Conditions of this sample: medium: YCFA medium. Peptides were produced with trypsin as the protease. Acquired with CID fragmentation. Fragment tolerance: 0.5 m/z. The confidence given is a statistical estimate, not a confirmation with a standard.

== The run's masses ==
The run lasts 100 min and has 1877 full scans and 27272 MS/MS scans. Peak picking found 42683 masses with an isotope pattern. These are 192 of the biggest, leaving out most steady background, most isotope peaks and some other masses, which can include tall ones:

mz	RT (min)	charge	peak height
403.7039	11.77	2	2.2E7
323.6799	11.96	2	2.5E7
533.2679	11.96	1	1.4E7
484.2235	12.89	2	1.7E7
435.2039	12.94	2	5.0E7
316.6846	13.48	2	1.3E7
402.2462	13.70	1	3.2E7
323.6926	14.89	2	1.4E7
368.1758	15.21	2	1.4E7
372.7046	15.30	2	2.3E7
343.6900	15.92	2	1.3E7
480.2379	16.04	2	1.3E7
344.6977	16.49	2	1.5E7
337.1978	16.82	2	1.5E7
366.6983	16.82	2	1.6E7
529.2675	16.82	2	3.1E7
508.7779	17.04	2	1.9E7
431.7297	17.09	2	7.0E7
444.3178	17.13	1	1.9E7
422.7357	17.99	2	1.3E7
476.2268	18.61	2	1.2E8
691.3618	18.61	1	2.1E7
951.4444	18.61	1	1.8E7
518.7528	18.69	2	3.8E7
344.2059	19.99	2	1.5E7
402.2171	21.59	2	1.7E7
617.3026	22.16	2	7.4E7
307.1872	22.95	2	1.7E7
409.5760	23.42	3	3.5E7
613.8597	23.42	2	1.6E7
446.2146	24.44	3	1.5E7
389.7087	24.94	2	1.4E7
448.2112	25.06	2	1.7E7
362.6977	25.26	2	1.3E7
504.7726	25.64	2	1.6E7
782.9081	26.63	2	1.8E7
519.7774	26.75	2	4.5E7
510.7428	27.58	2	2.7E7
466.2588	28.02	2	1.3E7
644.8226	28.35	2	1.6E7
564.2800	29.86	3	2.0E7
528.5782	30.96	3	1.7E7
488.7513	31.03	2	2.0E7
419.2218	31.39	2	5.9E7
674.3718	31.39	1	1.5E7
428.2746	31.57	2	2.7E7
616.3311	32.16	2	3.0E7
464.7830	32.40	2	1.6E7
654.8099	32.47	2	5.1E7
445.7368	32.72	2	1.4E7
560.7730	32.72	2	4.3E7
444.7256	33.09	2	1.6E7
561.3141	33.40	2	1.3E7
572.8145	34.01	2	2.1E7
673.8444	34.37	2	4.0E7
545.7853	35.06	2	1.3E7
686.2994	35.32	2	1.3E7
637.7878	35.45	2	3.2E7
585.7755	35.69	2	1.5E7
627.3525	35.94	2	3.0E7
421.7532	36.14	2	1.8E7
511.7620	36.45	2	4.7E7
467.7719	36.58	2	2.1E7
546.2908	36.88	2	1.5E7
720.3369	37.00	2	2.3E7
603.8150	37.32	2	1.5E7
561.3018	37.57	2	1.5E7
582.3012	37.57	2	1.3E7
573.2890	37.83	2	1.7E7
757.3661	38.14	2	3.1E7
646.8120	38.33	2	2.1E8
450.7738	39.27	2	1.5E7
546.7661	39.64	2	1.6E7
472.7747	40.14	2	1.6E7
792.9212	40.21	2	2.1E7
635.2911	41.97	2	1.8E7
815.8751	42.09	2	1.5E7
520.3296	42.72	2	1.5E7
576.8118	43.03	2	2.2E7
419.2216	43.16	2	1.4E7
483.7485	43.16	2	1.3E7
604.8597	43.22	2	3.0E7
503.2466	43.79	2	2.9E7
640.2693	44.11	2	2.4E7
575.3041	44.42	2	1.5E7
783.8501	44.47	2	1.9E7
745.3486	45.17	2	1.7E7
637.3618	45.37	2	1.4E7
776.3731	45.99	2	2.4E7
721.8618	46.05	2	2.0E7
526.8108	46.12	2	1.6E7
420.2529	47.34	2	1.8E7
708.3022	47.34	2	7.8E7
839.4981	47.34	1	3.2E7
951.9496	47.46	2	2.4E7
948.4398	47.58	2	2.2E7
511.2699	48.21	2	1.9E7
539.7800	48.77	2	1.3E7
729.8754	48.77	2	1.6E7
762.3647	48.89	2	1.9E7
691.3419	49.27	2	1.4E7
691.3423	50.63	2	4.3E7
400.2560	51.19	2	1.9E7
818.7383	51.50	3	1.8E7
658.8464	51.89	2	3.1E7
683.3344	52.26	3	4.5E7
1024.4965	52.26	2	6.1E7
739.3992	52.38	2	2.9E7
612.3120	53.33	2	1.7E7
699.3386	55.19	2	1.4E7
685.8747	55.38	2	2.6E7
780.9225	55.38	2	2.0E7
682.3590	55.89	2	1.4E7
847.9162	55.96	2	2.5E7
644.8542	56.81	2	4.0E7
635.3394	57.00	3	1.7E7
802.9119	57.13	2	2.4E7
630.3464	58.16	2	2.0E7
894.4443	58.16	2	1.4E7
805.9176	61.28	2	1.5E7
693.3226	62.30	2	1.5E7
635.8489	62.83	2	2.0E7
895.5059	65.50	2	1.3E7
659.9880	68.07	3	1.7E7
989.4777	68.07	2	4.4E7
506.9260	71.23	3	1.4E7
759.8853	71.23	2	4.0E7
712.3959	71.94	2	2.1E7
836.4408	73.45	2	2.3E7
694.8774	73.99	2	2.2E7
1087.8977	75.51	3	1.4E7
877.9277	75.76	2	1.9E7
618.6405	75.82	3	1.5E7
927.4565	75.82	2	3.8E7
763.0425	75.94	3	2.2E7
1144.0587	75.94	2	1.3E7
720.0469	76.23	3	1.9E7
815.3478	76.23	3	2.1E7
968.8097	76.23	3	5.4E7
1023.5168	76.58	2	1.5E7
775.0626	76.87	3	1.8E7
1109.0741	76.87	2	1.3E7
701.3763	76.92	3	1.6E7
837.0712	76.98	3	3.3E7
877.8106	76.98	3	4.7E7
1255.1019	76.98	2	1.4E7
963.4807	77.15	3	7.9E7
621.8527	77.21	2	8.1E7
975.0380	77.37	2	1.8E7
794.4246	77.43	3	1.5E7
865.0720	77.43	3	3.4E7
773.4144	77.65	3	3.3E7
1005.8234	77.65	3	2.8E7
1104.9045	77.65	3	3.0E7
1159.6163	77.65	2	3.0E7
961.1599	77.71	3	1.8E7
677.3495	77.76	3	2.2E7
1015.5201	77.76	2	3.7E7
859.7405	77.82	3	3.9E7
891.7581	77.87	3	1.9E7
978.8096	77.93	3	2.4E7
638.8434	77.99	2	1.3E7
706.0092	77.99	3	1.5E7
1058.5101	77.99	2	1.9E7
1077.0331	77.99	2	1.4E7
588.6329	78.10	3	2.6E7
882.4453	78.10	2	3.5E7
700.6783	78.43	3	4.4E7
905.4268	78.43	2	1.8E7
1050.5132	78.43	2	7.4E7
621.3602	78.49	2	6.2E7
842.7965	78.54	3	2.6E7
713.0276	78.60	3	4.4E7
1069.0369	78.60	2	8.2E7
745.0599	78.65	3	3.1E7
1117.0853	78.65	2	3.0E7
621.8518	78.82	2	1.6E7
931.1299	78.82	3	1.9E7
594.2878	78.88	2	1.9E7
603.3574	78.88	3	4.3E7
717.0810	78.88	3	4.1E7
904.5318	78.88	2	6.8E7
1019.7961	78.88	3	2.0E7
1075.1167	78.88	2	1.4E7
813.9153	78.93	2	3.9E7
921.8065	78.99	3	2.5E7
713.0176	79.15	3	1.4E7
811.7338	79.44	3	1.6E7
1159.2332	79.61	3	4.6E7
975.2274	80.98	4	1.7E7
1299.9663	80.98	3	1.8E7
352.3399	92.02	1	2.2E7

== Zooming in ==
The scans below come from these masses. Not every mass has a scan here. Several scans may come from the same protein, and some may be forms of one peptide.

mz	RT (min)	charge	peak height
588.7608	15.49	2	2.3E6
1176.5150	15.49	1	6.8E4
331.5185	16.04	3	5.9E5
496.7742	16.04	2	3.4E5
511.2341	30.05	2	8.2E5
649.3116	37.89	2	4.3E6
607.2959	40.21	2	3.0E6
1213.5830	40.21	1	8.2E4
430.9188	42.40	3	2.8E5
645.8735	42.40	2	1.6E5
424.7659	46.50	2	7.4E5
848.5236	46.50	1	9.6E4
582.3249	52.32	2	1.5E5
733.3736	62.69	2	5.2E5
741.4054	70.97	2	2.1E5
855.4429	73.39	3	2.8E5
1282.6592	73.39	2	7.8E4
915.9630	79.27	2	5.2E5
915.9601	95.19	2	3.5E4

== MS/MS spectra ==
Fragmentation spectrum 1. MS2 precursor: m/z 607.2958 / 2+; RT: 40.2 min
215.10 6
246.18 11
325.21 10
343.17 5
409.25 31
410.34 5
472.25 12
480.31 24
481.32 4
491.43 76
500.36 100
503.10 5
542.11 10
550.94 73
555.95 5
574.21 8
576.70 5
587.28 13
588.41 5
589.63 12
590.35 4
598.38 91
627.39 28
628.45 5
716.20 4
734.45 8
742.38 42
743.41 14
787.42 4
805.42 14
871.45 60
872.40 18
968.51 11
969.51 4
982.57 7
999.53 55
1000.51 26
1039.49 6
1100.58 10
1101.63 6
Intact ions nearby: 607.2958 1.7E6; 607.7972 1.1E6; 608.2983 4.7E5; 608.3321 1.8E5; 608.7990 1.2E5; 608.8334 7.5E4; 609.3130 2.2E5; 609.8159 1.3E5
Peaks accounted for:
| m/z | ion |
|---|---|
| 246.18 | y(2) +AR |
| 409.25 | y(3) +Y |
| 480.31 | y(4) +A |
| 627.39 | y(5) +F |
| 742.38 | y(6) +D |
| 871.45 | y(7) +E |
| 999.53 | y(8) +Q |
| 500.36 | y(8)^2 |
| 1100.58 | y(9) +T |
| 550.94 | y(9)^2 |
| 215.10 | b(2) +IT |
| 343.17 | b(3) +Q |
| 472.25 | b(4) +E |
| 587.28 | b(5) +D |
| 734.45 | b(6) +F |
| 805.42 | b(7) +A |
| 968.51 | b(8) +Y |
| 1039.49 | b(9) +A |
| 982.57 | y(8)-17 |
| 491.43 | y(8)-18^2 |
| 325.21 | b(3)-18 |
| 787.42 | b(7)-18 |
| 598.38 | precursor-18^2 |
| 410.34 | y(3) 13C |
| 481.32 | y(4) 13C |
| 588.41 | b(5) 13C |
| 628.45 | y(5) 13C |
| 743.41 | y(6) 13C |
| 872.40 | y(7) 13C |
| 969.51 | b(8) 13C |
| 1000.51 | y(8) 13C |
| 1101.63 | y(9) 13C |
Putative peptide: ITQEDFAYAR
Estimated probability: 99%
Other contenders: none
Protein: Homoserine dehydrogenase (SAMN02745229_03844, A0A1M6F3M6, Butyrivibrio fibrisolvens)

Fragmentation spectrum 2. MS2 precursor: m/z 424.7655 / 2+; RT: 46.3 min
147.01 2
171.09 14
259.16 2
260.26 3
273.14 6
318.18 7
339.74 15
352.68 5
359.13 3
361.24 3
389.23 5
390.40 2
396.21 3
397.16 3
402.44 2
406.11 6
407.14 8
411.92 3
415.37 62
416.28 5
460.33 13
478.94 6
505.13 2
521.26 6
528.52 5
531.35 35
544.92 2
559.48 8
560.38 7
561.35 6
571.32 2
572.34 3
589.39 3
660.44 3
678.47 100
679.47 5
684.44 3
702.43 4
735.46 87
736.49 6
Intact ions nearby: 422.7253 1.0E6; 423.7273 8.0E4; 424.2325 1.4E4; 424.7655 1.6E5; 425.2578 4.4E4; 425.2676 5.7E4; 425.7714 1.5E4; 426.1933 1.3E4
Peaks accounted for:
| m/z | ion |
|---|---|
| 147.01 | y(1) +K |
| 260.26 | y(2) +L |
| 460.33 | y(4) +TV |
| 531.35 | y(5) +A |
| 678.47 | y(6) +F |
| 339.74 | y(6)^2 |
| 735.46 | y(7) +G |
| 171.09 | b(2) +IG |
| 318.18 | b(3) +F |
| 389.23 | b(4) +A |
| 589.39 | b(6) +TV |
| 702.43 | b(7) +L |
| 660.44 | y(6)-18 |
| 571.32 | b(6)-18 |
| 684.44 | b(7)-18 |
| 361.24 | a(4) |
| 415.37 | precursor-18^2 |
| 679.47 | y(6) 13C |
| 736.49 | y(7) 13C |
Putative peptide: IGFATVLK
Estimated probability: 99%
Other contenders: none
Protein: Homoserine dehydrogenase (SAMN02745229_03844, A0A1M6F3M6, Butyrivibrio fibrisolvens)

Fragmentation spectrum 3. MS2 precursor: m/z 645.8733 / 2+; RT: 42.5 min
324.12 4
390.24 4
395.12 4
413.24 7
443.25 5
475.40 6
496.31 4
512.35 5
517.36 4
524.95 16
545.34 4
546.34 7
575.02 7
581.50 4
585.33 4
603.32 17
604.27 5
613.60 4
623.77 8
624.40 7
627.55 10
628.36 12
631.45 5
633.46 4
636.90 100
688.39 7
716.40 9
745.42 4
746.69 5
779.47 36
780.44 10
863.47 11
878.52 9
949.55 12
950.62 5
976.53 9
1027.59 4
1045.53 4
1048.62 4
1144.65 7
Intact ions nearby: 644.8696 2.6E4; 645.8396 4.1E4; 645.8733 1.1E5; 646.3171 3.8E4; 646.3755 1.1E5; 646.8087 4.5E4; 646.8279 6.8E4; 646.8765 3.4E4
Peaks accounted for:
| m/z | ion |
|---|---|
| 585.33 | y(5) |
| 779.47 | y(7) +HG |
| 390.24 | y(7)^2 |
| 878.52 | y(8) +V |
| 949.55 | y(9) +A |
| 475.40 | y(9)^2 |
| 1048.62 | y(10) +V |
| 524.95 | y(10)^2 |
| 581.50 | y(11)^2 +L |
| 413.24 | b(4) |
| 512.35 | b(5) +V |
| 1045.53 | b(10) |
| 624.40 | y(6)-18 |
| 324.12 | b(3)-18 |
| 395.12 | b(4)-18 |
| 631.45 | b(6)-18 |
| 688.39 | b(7)-18 |
| 1027.59 | b(10)-18 |
| 636.90 | precursor-18^2 |
| 780.44 | y(7) 13C |
| 950.62 | y(9) 13C |
Putative peptide: ELVAVHGPELVK
Estimated probability: 99%
Other contenders: none
Protein: Homoserine dehydrogenase (SAMN02745229_03844, A0A1M6F3M6, Butyrivibrio fibrisolvens)

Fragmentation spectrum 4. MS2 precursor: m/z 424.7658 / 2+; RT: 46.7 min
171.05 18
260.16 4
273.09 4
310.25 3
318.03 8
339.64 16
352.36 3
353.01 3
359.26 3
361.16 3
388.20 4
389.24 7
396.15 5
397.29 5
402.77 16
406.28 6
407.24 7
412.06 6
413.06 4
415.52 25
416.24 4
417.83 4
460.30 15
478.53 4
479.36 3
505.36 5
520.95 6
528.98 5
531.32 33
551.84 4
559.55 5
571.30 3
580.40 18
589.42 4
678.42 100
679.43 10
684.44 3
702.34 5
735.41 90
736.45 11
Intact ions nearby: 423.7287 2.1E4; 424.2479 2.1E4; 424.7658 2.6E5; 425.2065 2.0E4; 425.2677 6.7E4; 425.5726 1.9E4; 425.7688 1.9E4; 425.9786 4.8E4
Same precursor as scan 2 and at about the same time. Recurring here: scan 2's b(6), b(7), y(2), y(4), y(5), y(6), y(6)^2 and y(7).
Peaks accounted for:
| m/z | ion |
|---|---|
| 260.16 | y(2) +LK |
| 359.26 | y(3) +V |
| 460.30 | y(4) +T |
| 531.32 | y(5) +A |
| 678.42 | y(6) +F |
| 339.64 | y(6)^2 |
| 735.41 | y(7) +G |
| 171.05 | b(2) +IG |
| 318.03 | b(3) +F |
| 389.24 | b(4) +A |
| 589.42 | b(6) +TV |
| 702.34 | b(7) +L |
| 571.30 | b(6)-18 |
| 684.44 | b(7)-18 |
| 361.16 | a(4) |
| 415.52 | precursor-18^2 |
| 679.43 | y(6) 13C |
| 736.45 | y(7) 13C |
Putative peptide: IGFATVLK
Estimated probability: 99%
Other contenders: none
Protein: Homoserine dehydrogenase (SAMN02745229_03844, A0A1M6F3M6, Butyrivibrio fibrisolvens)

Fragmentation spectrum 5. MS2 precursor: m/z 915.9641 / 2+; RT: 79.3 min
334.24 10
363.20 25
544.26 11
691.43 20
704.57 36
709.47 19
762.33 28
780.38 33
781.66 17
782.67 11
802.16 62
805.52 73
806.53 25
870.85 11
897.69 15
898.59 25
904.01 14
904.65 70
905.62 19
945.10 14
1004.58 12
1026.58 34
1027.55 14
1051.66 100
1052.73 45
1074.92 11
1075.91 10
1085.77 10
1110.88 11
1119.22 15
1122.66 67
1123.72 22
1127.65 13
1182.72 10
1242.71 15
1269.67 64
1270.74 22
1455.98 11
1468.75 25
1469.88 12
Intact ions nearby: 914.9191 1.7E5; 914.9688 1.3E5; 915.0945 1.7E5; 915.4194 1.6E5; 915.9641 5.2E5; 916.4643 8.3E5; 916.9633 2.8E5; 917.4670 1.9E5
Peaks accounted for:
| m/z | ion |
|---|---|
| 363.20 | y(3) +SEK |
| 704.57 | y(6) +DLI |
| 805.52 | y(7) +T |
| 904.65 | y(8) +V |
| 1051.66 | y(9) +F |
| 1122.66 | y(10) +A |
| 1269.67 | y(11) +F |
| 1455.98 | y(13) +GE |
| 802.16 | y(14)^2 +F |
| 709.47 | b(6) |
| 780.38 | b(7) +A |
| 1026.58 | b(9) +FV |
| 1127.65 | b(10) +T |
| 1242.71 | b(11) +D |
| 1468.75 | b(13) +LI |
| 544.26 | b(5)-18 |
| 691.43 | b(6)-18 |
| 762.33 | b(7)-18 |
| 806.53 | y(7) 13C |
| 905.62 | y(8) 13C |
| 1027.55 | b(9) 13C |
| 1052.73 | y(9) 13C |
| 1123.72 | y(10) 13C |
| 1270.74 | y(11) 13C |
| 1469.88 | b(13) 13C |
Putative peptide: EVFGEFAFVTDLISEK
Estimated probability: 99%
Other contenders: none
Protein: Homoserine dehydrogenase (SAMN02745229_03844, A0A1M6F3M6, Butyrivibrio fibrisolvens)

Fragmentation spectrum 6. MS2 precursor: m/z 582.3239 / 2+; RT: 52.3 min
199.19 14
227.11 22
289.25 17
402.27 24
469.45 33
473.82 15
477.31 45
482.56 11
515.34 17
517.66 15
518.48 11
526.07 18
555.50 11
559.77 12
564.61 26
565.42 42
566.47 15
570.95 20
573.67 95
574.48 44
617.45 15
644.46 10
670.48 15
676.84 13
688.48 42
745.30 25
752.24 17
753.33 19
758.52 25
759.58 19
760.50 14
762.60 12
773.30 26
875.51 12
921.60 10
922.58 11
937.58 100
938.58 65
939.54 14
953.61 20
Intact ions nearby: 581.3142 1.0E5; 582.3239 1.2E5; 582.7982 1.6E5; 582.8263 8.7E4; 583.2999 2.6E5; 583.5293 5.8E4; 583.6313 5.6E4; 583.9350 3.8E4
Peaks accounted for: none made
Putative peptide: no reliable match

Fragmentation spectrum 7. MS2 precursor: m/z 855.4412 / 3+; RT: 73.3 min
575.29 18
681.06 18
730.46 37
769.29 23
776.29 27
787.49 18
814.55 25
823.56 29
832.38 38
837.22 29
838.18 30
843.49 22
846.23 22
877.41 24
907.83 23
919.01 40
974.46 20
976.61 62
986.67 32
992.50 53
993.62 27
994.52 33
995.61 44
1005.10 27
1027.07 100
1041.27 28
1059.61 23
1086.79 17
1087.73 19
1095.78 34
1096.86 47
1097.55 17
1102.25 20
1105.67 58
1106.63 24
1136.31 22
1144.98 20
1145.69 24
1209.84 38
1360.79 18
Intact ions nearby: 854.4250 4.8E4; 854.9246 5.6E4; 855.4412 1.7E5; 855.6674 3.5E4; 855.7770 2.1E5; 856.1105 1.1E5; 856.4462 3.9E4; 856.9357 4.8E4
Peaks accounted for:
| m/z | ion |
|---|---|
| 776.29 | y(7) |
| 877.41 | y(8) +T |
| 992.50 | y(9) +D |
| 838.18 | y(16)^2 |
| 832.38 | b(9) |
| 976.61 | b(11) +GS |
| 1360.79 | b(15) |
| 681.06 | b(15)^2 |
| 730.46 | b(16)^2 +V |
| 1095.78 | b(23)^2 |
| 1144.98 | b(24)^2 +V |
| 1209.84 | b(25)^2 +E |
| 974.46 | y(9)-18 |
| 814.55 | b(9)-18 |
| 1086.79 | b(23)-18^2 |
| 1136.31 | b(24)-18^2 |
| 575.29 | y(5) or b(6) |
| 986.67 | b(21)-18^2 or y(20)-18^2 |
| 995.61 | y(20)^2 or b(21)^2 |
| 1105.67 | y(10) or y(22)^2 |
| 993.62 | y(9) 13C |
Putative peptide: AAVLGYGTVGSGVVEVLDTNSAEVEK
Estimated probability: 90%
Other contenders: none
Protein: Homoserine dehydrogenase (SAMN02745229_03844, A0A1M6F3M6, Butyrivibrio fibrisolvens)

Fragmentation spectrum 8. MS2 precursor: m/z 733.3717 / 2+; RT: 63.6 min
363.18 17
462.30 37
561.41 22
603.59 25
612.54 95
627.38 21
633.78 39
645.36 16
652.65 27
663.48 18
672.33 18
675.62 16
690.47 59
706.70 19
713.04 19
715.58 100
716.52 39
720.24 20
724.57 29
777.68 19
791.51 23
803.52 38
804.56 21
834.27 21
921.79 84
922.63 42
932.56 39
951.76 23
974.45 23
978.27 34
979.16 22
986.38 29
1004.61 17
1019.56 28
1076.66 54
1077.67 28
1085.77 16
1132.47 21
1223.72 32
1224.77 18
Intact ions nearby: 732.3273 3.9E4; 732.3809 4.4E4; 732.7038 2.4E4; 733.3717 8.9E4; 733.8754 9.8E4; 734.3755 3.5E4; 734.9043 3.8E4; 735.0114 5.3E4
Peaks accounted for:
| m/z | ion |
|---|---|
| 363.18 | y(3) +ESK |
| 462.30 | y(4) +V |
| 561.41 | y(5) +V |
| 690.47 | y(6) +E |
| 803.52 | y(7) +I |
| 932.56 | y(8) +E |
| 1019.56 | y(9) +S |
| 1076.66 | y(10) +G |
| 1223.72 | y(11) +F |
| 612.54 | y(11)^2 |
| 663.48 | b(6) |
| 1004.61 | b(9) +IEV |
| 672.33 | y(6)-18 |
| 645.36 | b(6)-18 |
| 724.57 | precursor-18^2 |
| 804.56 | y(7) 13C |
| 1077.67 | y(10) 13C |
| 1224.77 | y(11) 13C |
Putative peptide: ELFGSEIEVVESK
Estimated probability: 99%
Other contenders: none
Protein: Homoserine dehydrogenase (SAMN02745229_03844, A0A1M6F3M6, Butyrivibrio fibrisolvens)

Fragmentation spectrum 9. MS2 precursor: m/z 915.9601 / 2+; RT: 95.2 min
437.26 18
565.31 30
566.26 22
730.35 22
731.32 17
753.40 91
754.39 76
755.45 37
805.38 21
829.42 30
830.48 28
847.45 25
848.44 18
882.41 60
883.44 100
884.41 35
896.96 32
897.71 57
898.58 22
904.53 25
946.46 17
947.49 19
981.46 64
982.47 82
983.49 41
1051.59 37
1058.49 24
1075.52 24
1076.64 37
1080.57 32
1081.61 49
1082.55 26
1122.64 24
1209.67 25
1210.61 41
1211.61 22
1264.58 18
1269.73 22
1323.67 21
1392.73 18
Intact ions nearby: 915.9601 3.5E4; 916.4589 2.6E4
The same precursor as scan 5, but 16 min later. The peaks in common include that scan's y(7), y(8), y(9), y(10) and y(11).
Peaks accounted for:
| m/z | ion |
|---|---|
| 805.38 | y(7) |
| 904.53 | y(8) +V |
| 1051.59 | y(9) +F |
| 1122.64 | y(10) +A |
| 1269.73 | y(11) +F |
Putative peptide: EVFGEFAFVTDLISEK
Estimated probability: 90%
Other contenders: none
Protein: Homoserine dehydrogenase (SAMN02745229_03844, A0A1M6F3M6, Butyrivibrio fibrisolvens)

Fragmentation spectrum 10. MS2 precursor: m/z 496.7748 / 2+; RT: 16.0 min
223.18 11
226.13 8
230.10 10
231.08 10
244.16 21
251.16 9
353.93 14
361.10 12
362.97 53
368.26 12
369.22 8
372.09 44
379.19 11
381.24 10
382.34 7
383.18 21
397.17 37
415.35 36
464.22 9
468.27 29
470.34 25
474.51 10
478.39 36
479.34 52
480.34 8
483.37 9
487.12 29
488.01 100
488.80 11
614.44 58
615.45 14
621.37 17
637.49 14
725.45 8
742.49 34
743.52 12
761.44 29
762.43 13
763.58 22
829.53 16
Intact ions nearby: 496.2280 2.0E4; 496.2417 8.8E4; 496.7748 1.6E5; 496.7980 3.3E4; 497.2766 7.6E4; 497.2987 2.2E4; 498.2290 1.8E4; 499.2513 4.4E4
Peaks accounted for:
| m/z | ion |
|---|---|
| 244.16 | y(2) +PK |
| 614.44 | y(5) +LEK |
| 742.49 | y(6) +Q |
| 372.09 | y(6)^2 |
| 829.53 | y(7) +S |
| 415.35 | y(7)^2 |
| 251.16 | b(2) +YS |
| 379.19 | b(3) +Q |
| 621.37 | b(5) +LE |
| 226.13 | y(2)-18 |
| 483.37 | y(4)-18 |
| 725.45 | y(6)-17 |
| 361.10 | b(3)-18 |
| 223.18 | a(2) |
| 488.01 | precursor-18^2 |
| 615.45 | y(5) 13C |
| 743.52 | y(6) 13C |
Putative peptide: YSQLEKPK
Estimated probability: 99%
Other contenders: none
Protein: Homoserine dehydrogenase (SAMN02745229_03844, A0A1M6F3M6, Butyrivibrio fibrisolvens)

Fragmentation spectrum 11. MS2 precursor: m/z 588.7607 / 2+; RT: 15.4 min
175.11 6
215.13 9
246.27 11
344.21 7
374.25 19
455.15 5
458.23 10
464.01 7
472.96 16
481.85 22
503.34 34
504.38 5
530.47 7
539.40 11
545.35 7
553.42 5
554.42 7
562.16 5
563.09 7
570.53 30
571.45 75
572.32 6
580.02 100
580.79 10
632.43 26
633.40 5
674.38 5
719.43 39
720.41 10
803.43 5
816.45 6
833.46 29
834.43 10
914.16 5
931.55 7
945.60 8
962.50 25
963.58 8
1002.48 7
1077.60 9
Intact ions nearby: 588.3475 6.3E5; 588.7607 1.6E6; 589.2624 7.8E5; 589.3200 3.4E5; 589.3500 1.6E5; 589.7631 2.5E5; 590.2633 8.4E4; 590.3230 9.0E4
Peaks accounted for:
| m/z | ion |
|---|---|
| 175.11 | y(1) +R |
| 246.27 | y(2) +A |
| 374.25 | y(3) +Q |
| 503.34 | y(4) +E |
| 632.43 | y(5) +E |
| 719.43 | y(6) +S |
| 833.46 | y(7) +N |
| 962.50 | y(8) +E |
| 481.85 | y(8)^2 |
| 1077.60 | y(9) +D |
| 539.40 | y(9)^2 |
| 215.13 | b(2) +VD |
| 344.21 | b(3) +E |
| 458.23 | b(4) +N |
| 545.35 | b(5) +S |
| 674.38 | b(6) +E |
| 803.43 | b(7) +E |
| 931.55 | b(8) +Q |
| 1002.48 | b(9) +A |
| 816.45 | y(7)-17 |
| 472.96 | y(8)-18^2 |
| 530.47 | y(9)-18^2 |
| 580.02 | precursor-18^2 |
| 504.38 | y(4) 13C |
| 633.40 | y(5) 13C |
| 720.41 | y(6) 13C |
| 834.43 | y(7) 13C |
| 963.58 | y(8) 13C |
Putative peptide: VDENSEEQAR
Estimated probability: 99%
Other contenders: none
Protein: Homoserine dehydrogenase (SAMN02745229_03844, A0A1M6F3M6, Butyrivibrio fibrisolvens)

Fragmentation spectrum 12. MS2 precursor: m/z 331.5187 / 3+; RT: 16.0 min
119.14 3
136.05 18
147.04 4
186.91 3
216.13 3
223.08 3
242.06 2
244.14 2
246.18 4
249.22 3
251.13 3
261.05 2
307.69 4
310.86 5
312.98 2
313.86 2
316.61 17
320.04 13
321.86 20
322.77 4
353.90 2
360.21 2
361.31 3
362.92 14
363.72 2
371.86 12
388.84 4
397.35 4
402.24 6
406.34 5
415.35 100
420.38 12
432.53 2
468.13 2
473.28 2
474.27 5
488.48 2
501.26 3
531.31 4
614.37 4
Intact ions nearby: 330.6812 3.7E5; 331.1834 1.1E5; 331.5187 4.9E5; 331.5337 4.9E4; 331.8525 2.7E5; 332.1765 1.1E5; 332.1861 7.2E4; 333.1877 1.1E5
Same neutral mass as scan 10, at another charge and at about the same time. Shared peaks include that scan's y(2), y(5), y(6)^2 and y(7)^2.
Peaks accounted for:
| m/z | ion |
|---|---|
| 147.04 | y(1) +K |
| 244.14 | y(2) +P |
| 501.26 | y(4) +EK |
| 614.37 | y(5) +L |
| 307.69 | y(5)^2 |
| 371.86 | y(6)^2 +Q |
| 415.35 | y(7)^2 +S |
| 362.92 | y(6)-18^2 |
| 223.08 | a(2) |
| 136.05 | imm(Y) |
Putative peptide: YSQLEKPK
Estimated probability: 99%
Other contenders: none
Protein: Homoserine dehydrogenase (SAMN02745229_03844, A0A1M6F3M6, Butyrivibrio fibrisolvens)

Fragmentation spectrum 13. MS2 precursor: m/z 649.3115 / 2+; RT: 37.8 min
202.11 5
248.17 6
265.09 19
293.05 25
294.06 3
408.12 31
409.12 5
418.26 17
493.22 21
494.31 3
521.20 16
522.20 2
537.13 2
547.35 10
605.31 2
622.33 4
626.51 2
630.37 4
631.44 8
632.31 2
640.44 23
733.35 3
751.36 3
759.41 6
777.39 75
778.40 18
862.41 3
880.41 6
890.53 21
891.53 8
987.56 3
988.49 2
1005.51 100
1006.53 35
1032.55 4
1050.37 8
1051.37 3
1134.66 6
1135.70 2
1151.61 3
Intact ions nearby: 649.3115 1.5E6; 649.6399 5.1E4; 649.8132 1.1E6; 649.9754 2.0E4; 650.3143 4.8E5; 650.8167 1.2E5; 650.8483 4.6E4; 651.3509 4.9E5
Peaks accounted for:
| m/z | ion |
|---|---|
| 248.17 | y(2) +TK |
| 418.26 | y(4) +GI |
| 547.35 | y(5) +E |
| 777.39 | y(7) +ET |
| 890.53 | y(8) +I |
| 1005.51 | y(9) +D |
| 1134.66 | y(10) +E |
| 293.05 | b(2) +YE |
| 408.12 | b(3) +D |
| 521.20 | b(4) +I |
| 751.36 | b(6) +ET |
| 880.41 | b(7) +E |
| 1050.37 | b(9) +GI |
| 1151.61 | b(10) +T |
| 630.37 | y(6)-18 |
| 759.41 | y(7)-18 |
| 987.56 | y(9)-18 |
| 733.35 | b(6)-18 |
| 862.41 | b(7)-18 |
| 1032.55 | b(9)-18 |
| 265.09 | a(2) |
| 493.22 | a(4) |
| 622.33 | a(5) |
| 640.44 | precursor-18^2 |
| 409.12 | b(3) 13C |
| 522.20 | b(4) 13C |
| 778.40 | y(7) 13C |
| 891.53 | y(8) 13C |
| 1006.53 | y(9) 13C |
| 1051.37 | b(9) 13C |
| 1135.70 | y(10) 13C |
Putative peptide: YEDIETEGITK
Estimated probability: 99%
Other contenders: none
Protein: Homoserine dehydrogenase (SAMN02745229_03844, A0A1M6F3M6, Butyrivibrio fibrisolvens)

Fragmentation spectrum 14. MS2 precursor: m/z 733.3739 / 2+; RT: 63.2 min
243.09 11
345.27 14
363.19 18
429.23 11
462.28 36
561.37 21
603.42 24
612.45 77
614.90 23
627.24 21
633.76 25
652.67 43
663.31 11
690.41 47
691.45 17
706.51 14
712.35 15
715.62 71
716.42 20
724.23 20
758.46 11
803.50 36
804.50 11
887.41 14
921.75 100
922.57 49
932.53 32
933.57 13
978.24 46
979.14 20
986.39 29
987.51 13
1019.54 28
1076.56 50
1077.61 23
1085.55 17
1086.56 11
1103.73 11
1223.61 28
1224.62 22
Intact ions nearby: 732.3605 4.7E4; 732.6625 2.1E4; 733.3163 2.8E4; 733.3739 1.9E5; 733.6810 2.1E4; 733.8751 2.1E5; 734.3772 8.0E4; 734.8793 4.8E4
Same precursor as scan 8 and at about the same time. Shared peaks include that scan's y(5), y(6), y(7), y(8), y(9), y(10), y(11) and y(11)^2.
Peaks accounted for:
| m/z | ion |
|---|---|
| 363.19 | y(3) +ESK |
| 462.28 | y(4) +V |
| 561.37 | y(5) +V |
| 690.41 | y(6) +E |
| 803.50 | y(7) +I |
| 932.53 | y(8) +E |
| 1019.54 | y(9) +S |
| 1076.56 | y(10) +G |
| 1223.61 | y(11) +F |
| 612.45 | y(11)^2 |
| 243.09 | b(2) +EL |
| 663.31 | b(6) |
| 1103.73 | b(10) |
| 345.27 | y(3)-18 |
| 603.42 | y(11)-18^2 |
| 429.23 | b(4)-18 |
| 758.46 | b(7)-18 |
| 887.41 | b(8)-18 |
| 1085.55 | b(10)-18 |
| 724.23 | precursor-18^2 |
| 691.45 | y(6) 13C |
| 804.50 | y(7) 13C |
| 933.57 | y(8) 13C |
| 1077.61 | y(10) 13C |
| 1086.56 | b(10)-18 13C |
| 1224.62 | y(11) 13C |
Putative peptide: ELFGSEIEVVESK
Estimated probability: 99%
Other contenders: none
Protein: Homoserine dehydrogenase (SAMN02745229_03844, A0A1M6F3M6, Butyrivibrio fibrisolvens)

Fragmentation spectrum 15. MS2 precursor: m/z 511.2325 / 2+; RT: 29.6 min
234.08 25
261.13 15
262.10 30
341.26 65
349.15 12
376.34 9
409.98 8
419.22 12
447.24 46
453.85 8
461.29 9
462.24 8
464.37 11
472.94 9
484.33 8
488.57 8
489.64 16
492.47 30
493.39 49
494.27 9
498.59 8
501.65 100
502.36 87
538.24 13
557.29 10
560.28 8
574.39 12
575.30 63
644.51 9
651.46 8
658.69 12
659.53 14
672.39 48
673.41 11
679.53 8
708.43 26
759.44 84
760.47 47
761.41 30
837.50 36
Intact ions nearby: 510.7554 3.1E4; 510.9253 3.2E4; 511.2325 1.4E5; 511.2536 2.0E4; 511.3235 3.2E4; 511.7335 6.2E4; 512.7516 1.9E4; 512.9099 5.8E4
Peaks accounted for: none made
Putative peptide: unassigned

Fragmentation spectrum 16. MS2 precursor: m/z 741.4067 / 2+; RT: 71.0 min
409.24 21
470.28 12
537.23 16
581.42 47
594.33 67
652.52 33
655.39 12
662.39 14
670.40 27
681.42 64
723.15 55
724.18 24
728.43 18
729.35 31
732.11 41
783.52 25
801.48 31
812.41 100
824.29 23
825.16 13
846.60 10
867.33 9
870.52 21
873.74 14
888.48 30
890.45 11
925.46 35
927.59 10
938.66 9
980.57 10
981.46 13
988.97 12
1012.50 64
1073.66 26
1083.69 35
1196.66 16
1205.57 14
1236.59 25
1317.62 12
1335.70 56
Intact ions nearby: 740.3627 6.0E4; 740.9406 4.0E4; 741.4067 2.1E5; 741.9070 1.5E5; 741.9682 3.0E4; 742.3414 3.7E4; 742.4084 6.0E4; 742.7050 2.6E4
Peaks accounted for:
| m/z | ion |
|---|---|
| 409.24 | y(3) +YVK |
| 537.23 | y(4) +Q |
| 594.33 | y(5) +G |
| 681.42 | y(6) +S |
| 812.41 | y(7) +M |
| 925.46 | y(8) +L |
| 1012.50 | y(9) +S |
| 1083.69 | y(10) +A |
| 1196.66 | y(11) +L |
| 655.39 | y(12)^2 +I |
| 470.28 | b(5) |
| 670.40 | b(7) +SL |
| 801.48 | b(8) +M |
| 888.48 | b(9) +S |
| 1073.66 | b(11) +GQ |
| 1236.59 | b(12) +Y |
| 1335.70 | b(13) +V |
| 783.52 | b(8)-18 |
| 870.52 | b(9)-18 |
| 927.59 | b(10)-18 |
| 1317.62 | b(13)-18 |
| 732.11 | precursor-18^2 |
Putative peptide: TAILASLMSGQYVK
Estimated probability: 99%
Other contenders: none
Protein: Homoserine dehydrogenase (SAMN02745229_03844, A0A1M6F3M6, Butyrivibrio fibrisolvens)

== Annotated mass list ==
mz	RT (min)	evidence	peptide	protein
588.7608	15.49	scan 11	VDENSEEQAR	Homoserine dehydrogenase (A0A1M6F3M6)
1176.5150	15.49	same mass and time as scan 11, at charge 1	VDENSEEQAR	Homoserine dehydrogenase (A0A1M6F3M6)
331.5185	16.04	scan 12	YSQLEKPK	Homoserine dehydrogenase (A0A1M6F3M6)
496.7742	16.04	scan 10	YSQLEKPK	Homoserine dehydrogenase (A0A1M6F3M6)
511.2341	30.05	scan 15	unknown	-
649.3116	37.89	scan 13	YEDIETEGITK	Homoserine dehydrogenase (A0A1M6F3M6)
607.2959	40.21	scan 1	ITQEDFAYAR	Homoserine dehydrogenase (A0A1M6F3M6)
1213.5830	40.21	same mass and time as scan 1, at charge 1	ITQEDFAYAR	Homoserine dehydrogenase (A0A1M6F3M6)
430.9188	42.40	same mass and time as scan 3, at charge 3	ELVAVHGPELVK	Homoserine dehydrogenase (A0A1M6F3M6)
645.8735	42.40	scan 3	ELVAVHGPELVK	Homoserine dehydrogenase (A0A1M6F3M6)
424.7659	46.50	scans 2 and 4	IGFATVLK	Homoserine dehydrogenase (A0A1M6F3M6)
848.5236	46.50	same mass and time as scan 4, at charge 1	IGFATVLK	Homoserine dehydrogenase (A0A1M6F3M6)
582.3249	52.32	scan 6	unknown	-
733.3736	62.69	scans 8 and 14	ELFGSEIEVVESK	Homoserine dehydrogenase (A0A1M6F3M6)
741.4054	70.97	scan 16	TAILASLMSGQYVK	Homoserine dehydrogenase (A0A1M6F3M6)
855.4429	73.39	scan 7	AAVLGYGTVGSGVVEVLDTNSAEVEK	Homoserine dehydrogenase (A0A1M6F3M6)
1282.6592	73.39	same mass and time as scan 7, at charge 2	AAVLGYGTVGSGVVEVLDTNSAEVEK	Homoserine dehydrogenase (A0A1M6F3M6)
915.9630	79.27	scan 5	EVFGEFAFVTDLISEK	Homoserine dehydrogenase (A0A1M6F3M6)
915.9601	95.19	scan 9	EVFGEFAFVTDLISEK	Homoserine dehydrogenase (A0A1M6F3M6)

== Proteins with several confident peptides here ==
- Scans 1, 2, 3, 4, 5, 7, 8, 9, 10, 11, 12, 13, 14 and 16: 10 peptides of Homoserine dehydrogenase (SAMN02745229_03844, A0A1M6F3M6, Butyrivibrio fibrisolvens). These scans cover residues 4-29, 101-112, 169-176, 201-235, 345-383 and 389-396 of its 402 residues.